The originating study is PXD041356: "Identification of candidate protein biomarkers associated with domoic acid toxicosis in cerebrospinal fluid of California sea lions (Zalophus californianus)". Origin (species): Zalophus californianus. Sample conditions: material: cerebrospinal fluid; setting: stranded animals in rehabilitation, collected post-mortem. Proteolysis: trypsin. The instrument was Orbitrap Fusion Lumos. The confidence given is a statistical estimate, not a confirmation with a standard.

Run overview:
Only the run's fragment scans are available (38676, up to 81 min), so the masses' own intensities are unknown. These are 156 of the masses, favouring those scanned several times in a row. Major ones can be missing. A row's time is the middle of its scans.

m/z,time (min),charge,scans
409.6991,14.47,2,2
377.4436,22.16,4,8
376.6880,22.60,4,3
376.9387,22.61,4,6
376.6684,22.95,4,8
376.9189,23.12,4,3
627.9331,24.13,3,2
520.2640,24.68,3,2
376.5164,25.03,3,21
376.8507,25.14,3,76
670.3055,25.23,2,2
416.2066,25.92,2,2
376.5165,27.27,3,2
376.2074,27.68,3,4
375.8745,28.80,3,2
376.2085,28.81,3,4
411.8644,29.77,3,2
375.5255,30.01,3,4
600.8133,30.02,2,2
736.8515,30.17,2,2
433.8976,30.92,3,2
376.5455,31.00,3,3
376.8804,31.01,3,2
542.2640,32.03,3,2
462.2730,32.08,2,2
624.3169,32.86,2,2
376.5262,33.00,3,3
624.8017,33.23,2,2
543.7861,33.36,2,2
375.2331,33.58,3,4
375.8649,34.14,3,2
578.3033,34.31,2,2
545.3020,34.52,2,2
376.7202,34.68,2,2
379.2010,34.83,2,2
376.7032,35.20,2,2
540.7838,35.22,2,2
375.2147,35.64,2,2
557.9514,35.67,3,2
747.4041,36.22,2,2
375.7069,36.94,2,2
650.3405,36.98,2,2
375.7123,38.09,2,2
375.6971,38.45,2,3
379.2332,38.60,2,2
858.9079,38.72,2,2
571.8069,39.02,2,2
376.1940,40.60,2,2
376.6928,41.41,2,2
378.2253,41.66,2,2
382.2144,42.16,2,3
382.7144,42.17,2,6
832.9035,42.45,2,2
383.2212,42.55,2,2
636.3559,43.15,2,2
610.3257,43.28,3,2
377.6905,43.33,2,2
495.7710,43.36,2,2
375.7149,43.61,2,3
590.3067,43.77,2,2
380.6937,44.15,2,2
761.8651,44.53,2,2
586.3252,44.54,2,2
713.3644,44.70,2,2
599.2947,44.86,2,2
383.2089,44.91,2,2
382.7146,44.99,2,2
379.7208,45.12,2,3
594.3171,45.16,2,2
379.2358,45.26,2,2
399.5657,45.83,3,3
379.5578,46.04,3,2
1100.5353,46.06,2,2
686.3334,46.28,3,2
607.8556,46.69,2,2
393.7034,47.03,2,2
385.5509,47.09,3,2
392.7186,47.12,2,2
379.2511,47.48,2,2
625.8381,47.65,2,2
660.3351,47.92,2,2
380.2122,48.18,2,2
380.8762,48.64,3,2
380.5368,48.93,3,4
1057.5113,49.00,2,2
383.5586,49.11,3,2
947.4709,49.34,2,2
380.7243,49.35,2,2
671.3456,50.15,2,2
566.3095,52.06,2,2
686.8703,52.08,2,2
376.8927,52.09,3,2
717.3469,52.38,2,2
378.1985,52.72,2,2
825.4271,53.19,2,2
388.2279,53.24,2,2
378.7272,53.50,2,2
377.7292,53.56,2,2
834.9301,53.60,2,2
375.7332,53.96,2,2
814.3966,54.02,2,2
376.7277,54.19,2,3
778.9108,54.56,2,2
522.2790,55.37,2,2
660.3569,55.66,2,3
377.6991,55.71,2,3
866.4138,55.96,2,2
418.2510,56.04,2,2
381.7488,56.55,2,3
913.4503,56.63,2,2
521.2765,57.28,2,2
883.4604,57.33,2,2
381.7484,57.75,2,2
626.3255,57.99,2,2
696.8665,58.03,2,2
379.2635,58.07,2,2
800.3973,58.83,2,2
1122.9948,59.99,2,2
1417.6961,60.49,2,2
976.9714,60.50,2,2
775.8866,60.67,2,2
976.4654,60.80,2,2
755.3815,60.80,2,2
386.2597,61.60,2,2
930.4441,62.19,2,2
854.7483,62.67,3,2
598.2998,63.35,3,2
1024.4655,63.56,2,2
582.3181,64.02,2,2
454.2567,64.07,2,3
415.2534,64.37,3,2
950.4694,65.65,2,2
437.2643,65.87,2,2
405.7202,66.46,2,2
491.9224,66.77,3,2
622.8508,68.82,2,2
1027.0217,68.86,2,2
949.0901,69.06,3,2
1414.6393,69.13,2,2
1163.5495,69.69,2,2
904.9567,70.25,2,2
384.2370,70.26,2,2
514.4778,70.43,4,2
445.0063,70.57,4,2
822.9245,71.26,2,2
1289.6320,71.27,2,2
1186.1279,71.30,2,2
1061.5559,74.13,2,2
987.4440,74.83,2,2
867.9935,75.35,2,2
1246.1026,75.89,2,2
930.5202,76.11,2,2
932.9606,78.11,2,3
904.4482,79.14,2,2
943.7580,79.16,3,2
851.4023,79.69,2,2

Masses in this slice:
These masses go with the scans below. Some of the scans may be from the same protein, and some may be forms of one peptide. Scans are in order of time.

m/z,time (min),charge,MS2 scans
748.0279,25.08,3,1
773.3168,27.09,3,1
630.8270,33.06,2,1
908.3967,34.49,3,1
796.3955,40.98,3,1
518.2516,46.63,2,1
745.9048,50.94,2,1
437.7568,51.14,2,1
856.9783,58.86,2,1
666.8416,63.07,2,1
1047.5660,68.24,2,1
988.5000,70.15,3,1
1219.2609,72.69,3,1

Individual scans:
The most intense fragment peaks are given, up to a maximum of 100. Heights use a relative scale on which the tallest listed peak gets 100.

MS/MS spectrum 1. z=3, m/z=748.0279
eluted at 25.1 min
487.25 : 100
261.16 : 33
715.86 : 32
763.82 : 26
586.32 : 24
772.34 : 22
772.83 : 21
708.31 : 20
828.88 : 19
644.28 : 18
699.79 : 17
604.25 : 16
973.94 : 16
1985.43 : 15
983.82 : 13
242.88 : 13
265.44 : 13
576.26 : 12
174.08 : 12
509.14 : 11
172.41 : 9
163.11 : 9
First choice: SNQHHPAEGTNNQQLVPENK (90%)
From: THUMP domain-containing protein 1 (THUMPD1, A0A6J2EQV4)
Annotation:
- y2, 261.16
- y4, 487.25
- y5, 586.32
- b5, 604.25
- b7, 772.34
- b12^2+, 644.28
- b13^2+, 708.31
- b15^2+, 828.88
- b13-NH3^2+, 699.79
- b14-NH3^2+, 763.82
- a5, 576.26

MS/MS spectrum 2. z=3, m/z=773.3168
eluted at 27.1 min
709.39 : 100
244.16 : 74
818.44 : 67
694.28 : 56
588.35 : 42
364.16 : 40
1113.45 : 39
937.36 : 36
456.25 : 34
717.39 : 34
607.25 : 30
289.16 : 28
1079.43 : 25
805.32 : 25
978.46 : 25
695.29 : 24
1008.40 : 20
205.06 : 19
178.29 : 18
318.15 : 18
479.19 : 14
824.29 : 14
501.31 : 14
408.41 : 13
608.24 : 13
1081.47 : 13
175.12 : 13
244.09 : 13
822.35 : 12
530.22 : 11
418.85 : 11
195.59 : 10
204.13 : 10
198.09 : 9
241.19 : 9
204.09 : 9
First choice: unassigned

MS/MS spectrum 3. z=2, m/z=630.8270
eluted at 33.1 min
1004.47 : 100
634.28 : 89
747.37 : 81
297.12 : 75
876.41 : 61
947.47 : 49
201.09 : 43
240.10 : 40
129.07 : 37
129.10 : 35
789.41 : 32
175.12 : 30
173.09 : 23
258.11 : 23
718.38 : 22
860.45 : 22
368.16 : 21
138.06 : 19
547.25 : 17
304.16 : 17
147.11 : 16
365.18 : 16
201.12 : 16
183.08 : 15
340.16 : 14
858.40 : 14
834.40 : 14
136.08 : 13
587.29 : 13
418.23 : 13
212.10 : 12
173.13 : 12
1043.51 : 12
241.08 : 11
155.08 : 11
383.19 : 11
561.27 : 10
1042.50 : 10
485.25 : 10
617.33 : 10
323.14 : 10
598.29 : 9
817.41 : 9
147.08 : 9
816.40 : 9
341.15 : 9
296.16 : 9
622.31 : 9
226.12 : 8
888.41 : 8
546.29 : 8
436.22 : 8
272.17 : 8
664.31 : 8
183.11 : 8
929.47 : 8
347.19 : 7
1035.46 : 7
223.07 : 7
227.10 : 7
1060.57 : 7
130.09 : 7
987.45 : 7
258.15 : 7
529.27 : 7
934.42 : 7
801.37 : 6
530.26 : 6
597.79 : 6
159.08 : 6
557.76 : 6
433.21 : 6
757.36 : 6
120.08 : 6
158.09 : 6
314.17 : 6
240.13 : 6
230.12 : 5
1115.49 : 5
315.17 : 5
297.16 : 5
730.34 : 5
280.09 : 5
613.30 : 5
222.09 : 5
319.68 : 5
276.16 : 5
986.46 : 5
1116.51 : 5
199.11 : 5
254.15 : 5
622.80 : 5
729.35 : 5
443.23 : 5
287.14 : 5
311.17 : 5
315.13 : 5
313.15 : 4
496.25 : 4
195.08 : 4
First choice: EALSAATAQAAEK (99%)
From: Vacuolar protein sorting-associated protein 13C isoform X1 (VPS13C, A0A6J2B9F5)
Annotation:
- y1, 147.11
- y2, 276.16
- y3, 347.19
- y4, 418.23
- y5, 546.29
- y6, 617.33
- y7, 718.38
- y8, 789.41
- y9, 860.45
- y10, 947.47
- y11, 1060.57
- b2, 201.09
- b3, 314.17
- y1-H2O, 129.10
- y1-NH3, 130.09
- y2-H2O, 258.15
- y5-NH3, 529.27
- y10-H2O, 929.47
- b2-H2O, 183.08
- b3-H2O, 296.16
- b4-H2O, 383.19
- a2, 173.09
- precursor-NH3^2+, 622.31
- internal SAA-H2O, 212.10
- internal SAA, 230.12
- internal AATA, 315.17

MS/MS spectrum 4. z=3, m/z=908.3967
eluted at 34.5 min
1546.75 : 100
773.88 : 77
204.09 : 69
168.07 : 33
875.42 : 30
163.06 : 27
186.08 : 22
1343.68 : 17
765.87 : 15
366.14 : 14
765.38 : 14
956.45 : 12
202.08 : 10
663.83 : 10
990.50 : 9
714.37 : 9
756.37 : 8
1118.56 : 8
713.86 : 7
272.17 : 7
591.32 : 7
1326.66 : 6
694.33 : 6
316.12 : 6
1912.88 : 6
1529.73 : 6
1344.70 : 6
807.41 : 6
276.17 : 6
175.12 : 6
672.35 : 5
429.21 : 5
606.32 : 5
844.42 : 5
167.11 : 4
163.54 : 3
First choice: NSNLQHIN[Glycan:HexNAc2Hex6]FTR isolated at M+1 (90%)
From: Tyrosine-protein kinase receptor (NTRK2, A0A6J2EP04)
Annotation:
- y1, 175.12
- y2, 276.17
- b2, 202.08
- b3, 316.12
- b4, 429.21
- b6, 694.33
- b7, 807.41
- y10-H2O^2+, 606.32
- ox HexNAc-2H2O, 168.07
- ox HexNAc-H2O, 186.08
- ox HexNAc, 204.09
- ox HexHexNAc, 366.14
- Y0^2+, 672.35
- Y1^2+, 773.88
- Y2^2+, 875.42
- Y3^2+, 956.45
- Y0, 1343.68
- Y1, 1546.75

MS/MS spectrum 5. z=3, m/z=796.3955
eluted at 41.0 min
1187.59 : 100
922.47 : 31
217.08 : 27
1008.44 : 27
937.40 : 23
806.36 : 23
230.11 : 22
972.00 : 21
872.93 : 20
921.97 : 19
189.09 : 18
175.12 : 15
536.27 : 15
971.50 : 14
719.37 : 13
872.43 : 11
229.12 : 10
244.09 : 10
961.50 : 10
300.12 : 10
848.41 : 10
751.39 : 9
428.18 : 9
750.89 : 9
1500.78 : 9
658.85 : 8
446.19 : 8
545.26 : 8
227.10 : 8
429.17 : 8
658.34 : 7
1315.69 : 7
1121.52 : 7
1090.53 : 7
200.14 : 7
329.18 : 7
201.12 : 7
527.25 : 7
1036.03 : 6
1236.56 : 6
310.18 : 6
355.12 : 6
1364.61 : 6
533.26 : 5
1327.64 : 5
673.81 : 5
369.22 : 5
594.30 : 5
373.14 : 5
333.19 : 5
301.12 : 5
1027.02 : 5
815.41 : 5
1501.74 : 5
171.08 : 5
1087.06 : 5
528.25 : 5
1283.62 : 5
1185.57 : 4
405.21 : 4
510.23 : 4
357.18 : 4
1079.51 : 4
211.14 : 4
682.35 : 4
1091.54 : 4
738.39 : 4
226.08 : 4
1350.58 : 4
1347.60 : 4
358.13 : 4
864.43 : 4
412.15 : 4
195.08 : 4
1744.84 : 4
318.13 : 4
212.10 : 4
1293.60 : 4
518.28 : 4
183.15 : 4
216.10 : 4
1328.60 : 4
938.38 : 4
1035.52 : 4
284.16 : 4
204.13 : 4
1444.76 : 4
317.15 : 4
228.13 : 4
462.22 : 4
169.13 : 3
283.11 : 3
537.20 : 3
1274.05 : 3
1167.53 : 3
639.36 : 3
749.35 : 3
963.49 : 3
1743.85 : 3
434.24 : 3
First choice: SETQVVNEGGAKPELESQVTER (99%)
From: THUMP domain-containing protein 1 (THUMPD1, A0A6J2EQV4)
Annotation:
- y1, 175.12
- y3, 405.21
- y6, 719.37
- y7, 848.41
- y8, 961.50
- y9, 1090.53
- y10, 1187.59
- y10^2+, 594.30
- y11, 1315.69
- y11^2+, 658.34
- y14, 1500.78
- y14^2+, 750.89
- y15^2+, 815.41
- y16, 1743.85
- y16^2+, 872.43
- y17^2+, 921.97
- y18^2+, 971.50
- y19^2+, 1035.52
- b2, 217.08
- b3, 318.13
- b4, 446.19
- b5, 545.26
- y19-NH3^2+, 1027.02
- b3-H2O, 300.12
- b4-H2O, 428.18
- b5-H2O, 527.25
- a2, 189.09
- internal AK, 200.14
- internal VT, 201.12
- internal TQ-H2O, 212.10
- internal SQ, 216.10
- internal NE-H2O, 226.08
- internal PE, 227.10
- internal QV, 228.13
- internal TQ, 230.11
- internal NE, 244.09
- internal TQV, 329.18
- internal NEGG, 358.13
- y11^2+ iso1, 658.85
- y14^2+ iso1, 751.39
- y16^2+ iso1, 872.93
- y17^2+ iso1, 922.47
- y18^2+ iso1, 972.00
- y19^2+ iso1, 1036.03
- y16 iso1, 1744.84

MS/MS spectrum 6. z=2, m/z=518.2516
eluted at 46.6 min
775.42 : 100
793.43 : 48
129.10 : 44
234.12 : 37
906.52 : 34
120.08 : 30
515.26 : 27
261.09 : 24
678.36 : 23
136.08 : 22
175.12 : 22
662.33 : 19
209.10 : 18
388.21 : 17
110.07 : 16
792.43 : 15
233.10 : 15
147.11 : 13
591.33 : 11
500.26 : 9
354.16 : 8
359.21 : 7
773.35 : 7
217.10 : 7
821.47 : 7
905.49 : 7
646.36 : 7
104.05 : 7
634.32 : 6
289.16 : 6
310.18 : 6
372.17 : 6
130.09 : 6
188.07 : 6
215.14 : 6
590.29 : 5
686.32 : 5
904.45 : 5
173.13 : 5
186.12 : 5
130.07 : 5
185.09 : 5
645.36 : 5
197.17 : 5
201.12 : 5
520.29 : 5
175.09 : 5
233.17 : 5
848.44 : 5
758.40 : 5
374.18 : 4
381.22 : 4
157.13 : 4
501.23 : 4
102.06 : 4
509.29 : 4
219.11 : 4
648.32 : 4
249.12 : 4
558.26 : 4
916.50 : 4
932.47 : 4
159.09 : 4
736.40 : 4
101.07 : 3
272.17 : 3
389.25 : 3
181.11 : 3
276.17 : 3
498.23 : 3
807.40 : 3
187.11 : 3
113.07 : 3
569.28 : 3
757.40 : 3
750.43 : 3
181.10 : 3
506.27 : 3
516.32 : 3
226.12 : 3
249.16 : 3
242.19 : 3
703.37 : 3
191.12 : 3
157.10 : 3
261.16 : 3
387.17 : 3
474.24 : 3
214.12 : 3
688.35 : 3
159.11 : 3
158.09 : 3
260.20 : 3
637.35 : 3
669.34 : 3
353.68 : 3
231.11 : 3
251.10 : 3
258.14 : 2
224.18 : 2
First choice: MEIFPENR (99%)
From: Vascular cell adhesion protein 1 (VCAM1, A0A6J2DV80)
Annotation:
- y1, 175.12
- y2, 289.16
- y4, 515.26
- y4^2+, 258.14
- y5, 662.33
- y6, 775.42
- y6^2+, 388.21
- y7, 904.45
- b2, 261.09
- b3, 374.18
- y1-NH3, 158.09
- y4-NH3, 498.23
- y6-H2O, 757.40
- a2, 233.10
- imm. E, 102.06
- imm. M, 104.05
- imm. F, 120.08

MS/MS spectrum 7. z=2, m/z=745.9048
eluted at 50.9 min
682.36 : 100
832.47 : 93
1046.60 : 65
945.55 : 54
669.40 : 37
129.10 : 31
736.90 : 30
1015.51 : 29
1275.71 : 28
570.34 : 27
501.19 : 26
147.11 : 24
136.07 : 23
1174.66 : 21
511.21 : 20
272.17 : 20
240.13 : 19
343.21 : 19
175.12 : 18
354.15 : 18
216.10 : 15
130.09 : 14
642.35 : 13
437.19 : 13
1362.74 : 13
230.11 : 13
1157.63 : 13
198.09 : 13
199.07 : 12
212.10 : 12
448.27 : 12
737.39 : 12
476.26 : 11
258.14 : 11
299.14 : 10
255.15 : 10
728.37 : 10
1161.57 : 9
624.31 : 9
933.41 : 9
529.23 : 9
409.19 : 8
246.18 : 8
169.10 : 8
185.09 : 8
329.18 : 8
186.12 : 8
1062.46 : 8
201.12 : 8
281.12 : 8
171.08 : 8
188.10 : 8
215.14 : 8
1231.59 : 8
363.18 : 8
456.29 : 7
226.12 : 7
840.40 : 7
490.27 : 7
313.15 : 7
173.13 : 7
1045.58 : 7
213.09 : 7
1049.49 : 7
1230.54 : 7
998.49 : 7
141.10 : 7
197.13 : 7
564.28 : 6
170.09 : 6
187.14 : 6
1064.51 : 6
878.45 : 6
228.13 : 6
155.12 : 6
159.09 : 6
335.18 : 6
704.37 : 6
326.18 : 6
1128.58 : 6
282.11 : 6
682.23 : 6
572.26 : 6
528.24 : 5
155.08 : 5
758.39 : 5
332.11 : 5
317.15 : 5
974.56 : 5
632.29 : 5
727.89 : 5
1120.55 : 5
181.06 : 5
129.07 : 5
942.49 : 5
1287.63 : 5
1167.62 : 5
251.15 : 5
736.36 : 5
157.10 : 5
First choice: QSTQTLYVNIAPR (99%)
From: Vascular cell adhesion protein 1 (VCAM1, A0A6J2DV80)
Annotation:
- y1, 175.12
- y2, 272.17
- y3, 343.21
- y4, 456.29
- y5, 570.34
- y6, 669.40
- y7, 832.47
- y8, 945.55
- y9, 1046.60
- y10, 1174.66
- y11, 1275.71
- y12, 1362.74
- b2, 216.10
- b3, 317.15
- y2-NH3, 255.15
- y3-NH3, 326.18
- y10-NH3, 1157.63
- b2-H2O, 198.09
- b2-NH3, 199.07
- b3-H2O, 299.14
- b5-H2O, 528.24
- b5-NH3, 529.23
- a2, 188.10
- precursor-H2O^2+, 736.90
- precursor-NH3^2+, 737.39
- internal AP-CO, 141.10
- internal AP, 169.10
- internal TL-CO, 187.14
- internal TL-H2O, 197.13
- internal TQ-H2O, 212.10
- internal TL, 215.14
- internal NI, 228.13
- internal TQ, 230.11
- internal LYVN, 490.27
- imm. Y, 136.07

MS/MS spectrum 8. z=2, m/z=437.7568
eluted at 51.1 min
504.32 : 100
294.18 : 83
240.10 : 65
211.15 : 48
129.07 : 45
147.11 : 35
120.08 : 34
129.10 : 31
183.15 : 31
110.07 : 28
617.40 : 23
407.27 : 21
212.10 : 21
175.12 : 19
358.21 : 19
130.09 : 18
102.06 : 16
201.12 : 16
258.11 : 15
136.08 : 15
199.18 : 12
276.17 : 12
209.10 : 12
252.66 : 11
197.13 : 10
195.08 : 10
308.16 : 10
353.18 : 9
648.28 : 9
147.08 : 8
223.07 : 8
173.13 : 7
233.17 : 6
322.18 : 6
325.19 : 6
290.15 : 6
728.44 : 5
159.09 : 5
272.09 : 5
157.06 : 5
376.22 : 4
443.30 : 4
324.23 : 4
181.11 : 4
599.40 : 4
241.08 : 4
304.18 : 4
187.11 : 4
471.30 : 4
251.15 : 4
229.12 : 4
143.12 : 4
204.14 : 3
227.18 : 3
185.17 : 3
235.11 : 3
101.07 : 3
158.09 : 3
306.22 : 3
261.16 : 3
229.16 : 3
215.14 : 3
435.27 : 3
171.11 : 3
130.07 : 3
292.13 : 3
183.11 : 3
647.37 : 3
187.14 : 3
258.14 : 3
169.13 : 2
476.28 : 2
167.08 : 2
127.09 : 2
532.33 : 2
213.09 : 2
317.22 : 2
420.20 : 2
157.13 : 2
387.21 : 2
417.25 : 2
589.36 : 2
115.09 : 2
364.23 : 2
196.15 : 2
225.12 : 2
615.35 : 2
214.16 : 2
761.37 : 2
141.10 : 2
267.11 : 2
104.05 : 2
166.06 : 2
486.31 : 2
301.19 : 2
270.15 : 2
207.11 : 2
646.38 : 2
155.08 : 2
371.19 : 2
First choice: EQLPLFK (99%)
From: Transcription factor A, mitochondrial (TFAM, A0A6J2DC13)
Annotation:
- y1, 147.11
- y2, 294.18
- y3, 407.27
- y4, 504.32
- y4^2+, 252.66
- y5, 617.40
- b2, 258.11
- b3, 371.19
- y1-H2O, 129.10
- y1-NH3, 130.09
- y2-H2O, 276.17
- y4-H2O, 486.31
- y6-NH3, 728.44
- b2-H2O, 240.10
- b2-NH3, 241.08
- b3-H2O, 353.18
- a1, 102.06
- internal LP-CO, 183.15
- internal LP, 211.15
- internal LF-CO, 233.17
- internal LF, 261.16
- internal LPL, 324.23
- internal PLF, 358.21
- internal LPLF, 471.30
- imm. Q, 101.07
- imm. F, 120.08

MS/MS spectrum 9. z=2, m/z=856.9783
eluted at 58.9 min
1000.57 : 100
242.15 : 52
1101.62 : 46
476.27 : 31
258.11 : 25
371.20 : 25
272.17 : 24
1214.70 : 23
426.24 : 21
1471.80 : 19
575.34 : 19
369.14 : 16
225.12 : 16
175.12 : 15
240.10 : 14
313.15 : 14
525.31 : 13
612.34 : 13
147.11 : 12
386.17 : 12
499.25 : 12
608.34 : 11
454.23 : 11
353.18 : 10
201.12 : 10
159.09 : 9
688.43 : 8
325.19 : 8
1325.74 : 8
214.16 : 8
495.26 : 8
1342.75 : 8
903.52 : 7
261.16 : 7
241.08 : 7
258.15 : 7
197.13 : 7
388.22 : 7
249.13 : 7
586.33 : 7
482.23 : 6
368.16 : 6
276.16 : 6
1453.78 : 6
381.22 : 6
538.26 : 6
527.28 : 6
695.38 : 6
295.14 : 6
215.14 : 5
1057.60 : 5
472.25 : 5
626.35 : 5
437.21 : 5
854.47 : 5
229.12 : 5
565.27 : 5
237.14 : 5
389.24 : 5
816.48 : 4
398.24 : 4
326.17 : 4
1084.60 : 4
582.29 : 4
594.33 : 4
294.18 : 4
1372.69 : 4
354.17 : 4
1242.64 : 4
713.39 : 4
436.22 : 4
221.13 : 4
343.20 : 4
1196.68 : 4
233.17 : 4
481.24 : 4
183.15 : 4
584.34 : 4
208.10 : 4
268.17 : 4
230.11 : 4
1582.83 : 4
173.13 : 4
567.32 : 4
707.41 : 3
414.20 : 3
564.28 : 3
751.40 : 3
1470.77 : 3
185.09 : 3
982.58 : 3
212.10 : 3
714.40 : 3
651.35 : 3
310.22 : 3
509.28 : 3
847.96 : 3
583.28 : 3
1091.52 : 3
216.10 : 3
First choice: IQEQLTPSQIVSLEK (99%)
From: Transcription factor A, mitochondrial (TFAM, A0A6J2DC13)
Annotation:
- y1, 147.11
- y2, 276.16
- y3, 389.24
- y4, 476.27
- y5, 575.34
- y6, 688.43
- y7, 816.48
- y8, 903.52
- y9, 1000.57
- y10, 1101.62
- y11, 1214.70
- y13, 1471.80
- b2, 242.15
- b3, 371.20
- b4, 499.25
- b5, 612.34
- b6, 713.39
- y2-H2O, 258.15
- y10-NH3, 1084.60
- y11-H2O, 1196.68
- y12-NH3, 1325.74
- y13-H2O, 1453.78
- y14-NH3, 1582.83
- b2-NH3, 225.12
- b3-H2O, 353.18
- b3-NH3, 354.17
- b4-H2O, 481.24
- b4-NH3, 482.23
- b5-H2O, 594.33
- b6-H2O, 695.38
- a2, 214.16
- a3, 343.20
- a5, 584.34
- internal SL-CO, 173.13
- internal PS, 185.09
- internal LT-H2O, 197.13
- internal SL, 201.12
- internal LT, 215.14
- internal SQ, 216.10
- internal QE-CO, 230.11
- internal QE-H2O, 240.10
- internal QE, 258.11
- internal PSQ-H2O, 295.14
- internal PSQ, 313.15
- internal QEQ-H2O, 368.16
- internal QEQ, 386.17
- internal TPSQ, 414.20
- internal PSQI, 426.24
- internal PSQIV, 525.31

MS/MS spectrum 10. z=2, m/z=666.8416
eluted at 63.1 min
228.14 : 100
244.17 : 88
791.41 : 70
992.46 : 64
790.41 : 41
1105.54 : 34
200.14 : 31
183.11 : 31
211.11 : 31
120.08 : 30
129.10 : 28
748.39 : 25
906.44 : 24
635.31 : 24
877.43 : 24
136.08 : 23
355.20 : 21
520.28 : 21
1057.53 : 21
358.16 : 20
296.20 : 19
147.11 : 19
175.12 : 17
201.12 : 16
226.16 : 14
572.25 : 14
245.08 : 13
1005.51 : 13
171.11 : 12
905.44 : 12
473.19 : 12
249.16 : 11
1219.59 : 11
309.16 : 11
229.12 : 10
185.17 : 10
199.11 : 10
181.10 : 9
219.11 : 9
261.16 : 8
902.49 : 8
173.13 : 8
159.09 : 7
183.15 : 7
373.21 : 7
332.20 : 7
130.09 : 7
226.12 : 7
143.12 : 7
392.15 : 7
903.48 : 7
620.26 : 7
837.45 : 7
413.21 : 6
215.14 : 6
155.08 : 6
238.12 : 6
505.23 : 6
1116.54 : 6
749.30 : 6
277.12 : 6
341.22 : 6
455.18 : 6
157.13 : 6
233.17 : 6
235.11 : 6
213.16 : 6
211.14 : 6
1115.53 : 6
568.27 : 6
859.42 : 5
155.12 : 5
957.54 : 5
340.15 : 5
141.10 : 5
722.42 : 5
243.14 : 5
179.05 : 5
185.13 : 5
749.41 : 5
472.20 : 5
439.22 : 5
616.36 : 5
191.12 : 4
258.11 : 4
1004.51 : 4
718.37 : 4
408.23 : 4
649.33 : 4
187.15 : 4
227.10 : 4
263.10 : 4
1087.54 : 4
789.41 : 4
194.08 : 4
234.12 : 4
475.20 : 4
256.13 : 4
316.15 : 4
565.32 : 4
First choice: LNIDEIDFEPK (99%)
From: Vascular cell adhesion protein 1 (VCAM1, A0A6J2DV80)
Annotation:
- y1, 147.11
- y2, 244.17
- y3, 373.21
- y4, 520.28
- y5, 635.31
- y6, 748.39
- y7, 877.43
- y7^2+, 439.22
- y8, 992.46
- y9, 1105.54
- y10, 1219.59
- b2, 228.14
- b3, 341.22
- y1-H2O, 129.10
- y1-NH3, 130.09
- y2-H2O, 226.16
- y3-H2O, 355.20
- y7-H2O, 859.42
- y9-H2O, 1087.54
- b2-NH3, 211.11
- a2, 200.14
- internal EP-CO, 199.11
- internal ID-CO, 201.12
- internal EI-CO, 215.14
- internal EP, 227.10
- internal ID, 229.12
- internal DF-CO, 235.11
- internal EI, 243.14
- internal DE, 245.08
- internal DF, 263.10
- internal FE, 277.12
- internal IDE-H2O, 340.15
- internal IDE, 358.16
- internal DFE, 392.15
- internal NIDE, 472.20
- internal DEID, 473.19
- internal EIDF, 505.23
- imm. F, 120.08

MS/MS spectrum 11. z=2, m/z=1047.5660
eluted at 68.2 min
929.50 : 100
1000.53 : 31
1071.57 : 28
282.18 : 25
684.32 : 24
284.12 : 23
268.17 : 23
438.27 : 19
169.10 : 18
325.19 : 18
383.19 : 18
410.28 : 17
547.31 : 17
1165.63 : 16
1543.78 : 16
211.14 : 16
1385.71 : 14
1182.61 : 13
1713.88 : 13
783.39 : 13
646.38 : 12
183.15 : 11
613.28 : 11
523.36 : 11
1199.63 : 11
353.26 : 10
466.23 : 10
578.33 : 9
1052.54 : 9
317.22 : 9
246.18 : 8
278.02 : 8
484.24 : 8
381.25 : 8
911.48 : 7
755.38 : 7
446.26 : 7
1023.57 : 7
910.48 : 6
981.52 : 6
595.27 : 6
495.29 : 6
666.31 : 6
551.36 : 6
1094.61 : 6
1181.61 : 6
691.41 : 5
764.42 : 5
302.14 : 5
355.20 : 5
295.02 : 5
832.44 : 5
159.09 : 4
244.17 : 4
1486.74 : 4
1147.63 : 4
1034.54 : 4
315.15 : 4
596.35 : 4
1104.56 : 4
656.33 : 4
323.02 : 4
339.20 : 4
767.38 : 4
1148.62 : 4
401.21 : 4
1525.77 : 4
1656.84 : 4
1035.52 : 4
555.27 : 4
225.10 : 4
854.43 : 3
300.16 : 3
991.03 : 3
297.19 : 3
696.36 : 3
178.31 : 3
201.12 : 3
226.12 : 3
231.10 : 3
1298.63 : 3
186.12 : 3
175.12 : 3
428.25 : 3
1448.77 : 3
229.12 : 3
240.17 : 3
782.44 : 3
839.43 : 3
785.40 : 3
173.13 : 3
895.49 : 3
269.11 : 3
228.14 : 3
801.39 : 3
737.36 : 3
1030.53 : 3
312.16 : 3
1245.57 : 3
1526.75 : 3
First choice: IPAVGLGTWQAAPGEVTEAVK (99%)
From: 1,5-anhydro-D-fructose reductase (AKR1E2, A0A6J2D2Q5)
Annotation:
- y2, 246.18
- y3, 317.22
- y4, 446.26
- y5, 547.31
- y6, 646.38
- y8, 832.44
- y9, 929.50
- y10, 1000.53
- y11, 1071.57
- y12, 1199.63
- y13, 1385.71
- y15, 1543.78
- y16, 1656.84
- y17, 1713.88
- y20^2+, 991.03
- b2, 211.14
- b3, 282.18
- b4, 381.25
- b5, 438.27
- b6, 551.36
- b10, 1023.57
- b11, 1094.61
- b12, 1165.63
- b15, 1448.77
- y4-H2O, 428.25
- y9-H2O, 911.48
- y12-H2O, 1181.61
- y12-NH3, 1182.61
- y15-H2O, 1525.77
- y15-NH3, 1526.75
- b8-H2O, 691.41
- b12-H2O, 1147.63
- b12-NH3, 1148.62
- a2, 183.15
- a4, 353.26
- a5, 410.28
- a6, 523.36
- internal PA, 169.10
- internal VT-CO, 173.13
- internal VT, 201.12
- internal APG, 226.12
- internal AVG, 228.14
- internal EV, 229.12
- internal TE, 231.10
- internal PAV, 268.17
- internal PGE, 284.12
- internal EAV, 300.16
- internal TEA, 302.14
- internal WQ, 315.15
- internal PAVG, 325.19
- internal PGEV, 383.19
- internal VTEA, 401.21
- internal PGEVT, 484.24
- internal PAVGLG, 495.29
- internal PGEVTE, 613.28
- imm. W, 159.09

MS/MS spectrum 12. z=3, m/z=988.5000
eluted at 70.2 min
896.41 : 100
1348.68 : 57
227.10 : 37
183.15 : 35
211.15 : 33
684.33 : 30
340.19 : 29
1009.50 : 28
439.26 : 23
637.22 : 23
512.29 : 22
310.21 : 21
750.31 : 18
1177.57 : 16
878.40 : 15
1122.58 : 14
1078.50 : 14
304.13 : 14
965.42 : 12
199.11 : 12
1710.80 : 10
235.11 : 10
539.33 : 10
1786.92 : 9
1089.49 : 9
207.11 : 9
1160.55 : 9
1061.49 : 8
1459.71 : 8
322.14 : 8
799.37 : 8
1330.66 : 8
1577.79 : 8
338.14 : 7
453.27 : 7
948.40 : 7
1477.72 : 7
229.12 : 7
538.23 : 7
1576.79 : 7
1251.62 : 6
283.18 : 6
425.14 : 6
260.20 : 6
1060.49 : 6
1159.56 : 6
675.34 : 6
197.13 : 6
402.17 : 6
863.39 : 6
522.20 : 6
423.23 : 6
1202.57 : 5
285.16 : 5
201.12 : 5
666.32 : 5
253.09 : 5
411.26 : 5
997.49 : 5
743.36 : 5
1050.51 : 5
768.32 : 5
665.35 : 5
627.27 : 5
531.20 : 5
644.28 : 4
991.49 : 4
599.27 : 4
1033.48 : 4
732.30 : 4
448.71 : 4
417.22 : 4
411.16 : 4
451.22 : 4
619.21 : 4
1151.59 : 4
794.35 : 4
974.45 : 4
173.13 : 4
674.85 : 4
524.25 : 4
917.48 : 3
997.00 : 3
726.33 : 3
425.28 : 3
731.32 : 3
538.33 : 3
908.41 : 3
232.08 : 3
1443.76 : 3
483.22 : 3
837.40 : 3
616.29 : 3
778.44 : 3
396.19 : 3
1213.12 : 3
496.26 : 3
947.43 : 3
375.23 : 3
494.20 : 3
First choice: not identified

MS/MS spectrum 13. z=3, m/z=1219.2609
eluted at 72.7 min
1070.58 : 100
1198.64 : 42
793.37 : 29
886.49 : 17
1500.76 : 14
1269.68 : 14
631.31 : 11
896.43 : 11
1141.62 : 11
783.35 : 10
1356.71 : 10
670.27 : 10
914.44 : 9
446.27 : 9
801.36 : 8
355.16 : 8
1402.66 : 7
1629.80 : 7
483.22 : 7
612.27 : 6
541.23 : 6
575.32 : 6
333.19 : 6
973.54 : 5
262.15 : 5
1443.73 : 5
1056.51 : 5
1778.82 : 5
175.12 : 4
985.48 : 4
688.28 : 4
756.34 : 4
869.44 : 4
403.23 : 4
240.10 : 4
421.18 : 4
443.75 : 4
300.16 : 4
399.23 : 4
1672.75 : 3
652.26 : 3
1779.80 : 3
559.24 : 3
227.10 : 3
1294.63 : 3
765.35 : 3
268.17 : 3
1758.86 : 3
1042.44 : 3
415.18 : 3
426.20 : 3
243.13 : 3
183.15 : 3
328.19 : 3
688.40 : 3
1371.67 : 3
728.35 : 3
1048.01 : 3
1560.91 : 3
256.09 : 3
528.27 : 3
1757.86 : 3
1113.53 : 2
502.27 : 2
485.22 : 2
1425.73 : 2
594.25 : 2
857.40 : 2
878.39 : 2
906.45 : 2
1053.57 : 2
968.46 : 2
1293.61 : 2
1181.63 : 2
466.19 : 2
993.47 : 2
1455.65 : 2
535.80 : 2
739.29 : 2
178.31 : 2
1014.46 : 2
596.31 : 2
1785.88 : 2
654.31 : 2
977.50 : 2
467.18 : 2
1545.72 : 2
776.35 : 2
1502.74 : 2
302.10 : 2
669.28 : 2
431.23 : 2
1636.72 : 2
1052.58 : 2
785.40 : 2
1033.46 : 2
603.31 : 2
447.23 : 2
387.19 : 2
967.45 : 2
First choice: EGSLGDELLPLGYAEPEQQEGSSAGAPSPTLELASR (99%)
From: BTB/POZ domain-containing protein KCTD12 (KCTD12, A0A6J2CKZ2)
Annotation:
- y1, 175.12
- y2, 262.15
- y3, 333.19
- y4, 446.27
- y5, 575.32
- y6, 688.40
- y8, 886.49
- y8^2+, 443.75
- y9, 973.54
- y10, 1070.58
- y10^2+, 535.80
- y11, 1141.62
- y12, 1198.64
- y13, 1269.68
- y14, 1356.71
- y15, 1443.73
- y16, 1500.76
- y17, 1629.80
- y18, 1757.86
- y21^2+, 1056.51
- y27^2+, 1371.67
- b4, 387.19
- b6, 559.24
- b7, 688.28
- b8, 801.36
- b9, 914.44
- b12, 1181.63
- y10-H2O, 1052.58
- y10-NH3, 1053.57
- y15-H2O, 1425.73
- y21-NH3^2+, 1048.01
- b3-H2O, 256.09
- b5-H2O, 426.20
- b6-H2O, 541.23
- b7-H2O, 670.27
- b8-H2O, 783.35
- b9-H2O, 896.43
- internal EP, 227.10
- internal EL, 243.13
- internal PLG, 268.17
- internal GDE, 302.10
- internal PEQ, 355.16
- internal SPTL, 399.23
- internal LGDE, 415.18
- internal PLGY, 431.23
- internal PEQQE, 612.27
- internal PLGYAE, 631.31
- internal PEQQEG, 669.28
- y18 iso1, 1758.86

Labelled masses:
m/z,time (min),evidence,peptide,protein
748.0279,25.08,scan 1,SNQHHPAEGTNNQQLVPENK,THUMPD1
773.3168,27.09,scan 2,no label,-
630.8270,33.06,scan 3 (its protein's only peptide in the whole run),EALSAATAQAAEK,VPS13C (rests on one peptide)
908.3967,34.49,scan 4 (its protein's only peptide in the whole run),NSNLQHIN[Glycan:HexNAc2Hex6]FTR isolated at M+1,NTRK2 (rests on one peptide)
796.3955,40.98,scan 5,SETQVVNEGGAKPELESQVTER,THUMPD1
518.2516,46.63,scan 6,MEIFPENR,VCAM1
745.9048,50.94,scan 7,QSTQTLYVNIAPR,VCAM1
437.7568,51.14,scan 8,EQLPLFK,TFAM
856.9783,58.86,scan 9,IQEQLTPSQIVSLEK,TFAM
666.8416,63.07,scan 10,LNIDEIDFEPK,VCAM1
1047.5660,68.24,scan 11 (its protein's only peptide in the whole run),IPAVGLGTWQAAPGEVTEAVK,AKR1E2 (rests on one peptide)
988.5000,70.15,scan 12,no label,-
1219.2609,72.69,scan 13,EGSLGDELLPLGYAEPEQQEGSSAGAPSPTLELASR,KCTD12

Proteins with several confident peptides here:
- Scans 1 and 5: 2 peptides of THUMP domain-containing protein 1 (THUMPD1, A0A6J2EQV4). These scans cover residues 299-318 and 327-348 of its 357 residues.
- Scans 6, 7 and 10: 3 peptides of Vascular cell adhesion protein 1 (VCAM1, A0A6J2DV80). These scans cover residues 23-30, 195-205 and 496-508 of its 735 residues.
- Scans 8 and 9: 2 peptides of Transcription factor A, mitochondrial (TFAM, A0A6J2DC13). These scans cover residues 63-69 and 117-131 of its 246 residues.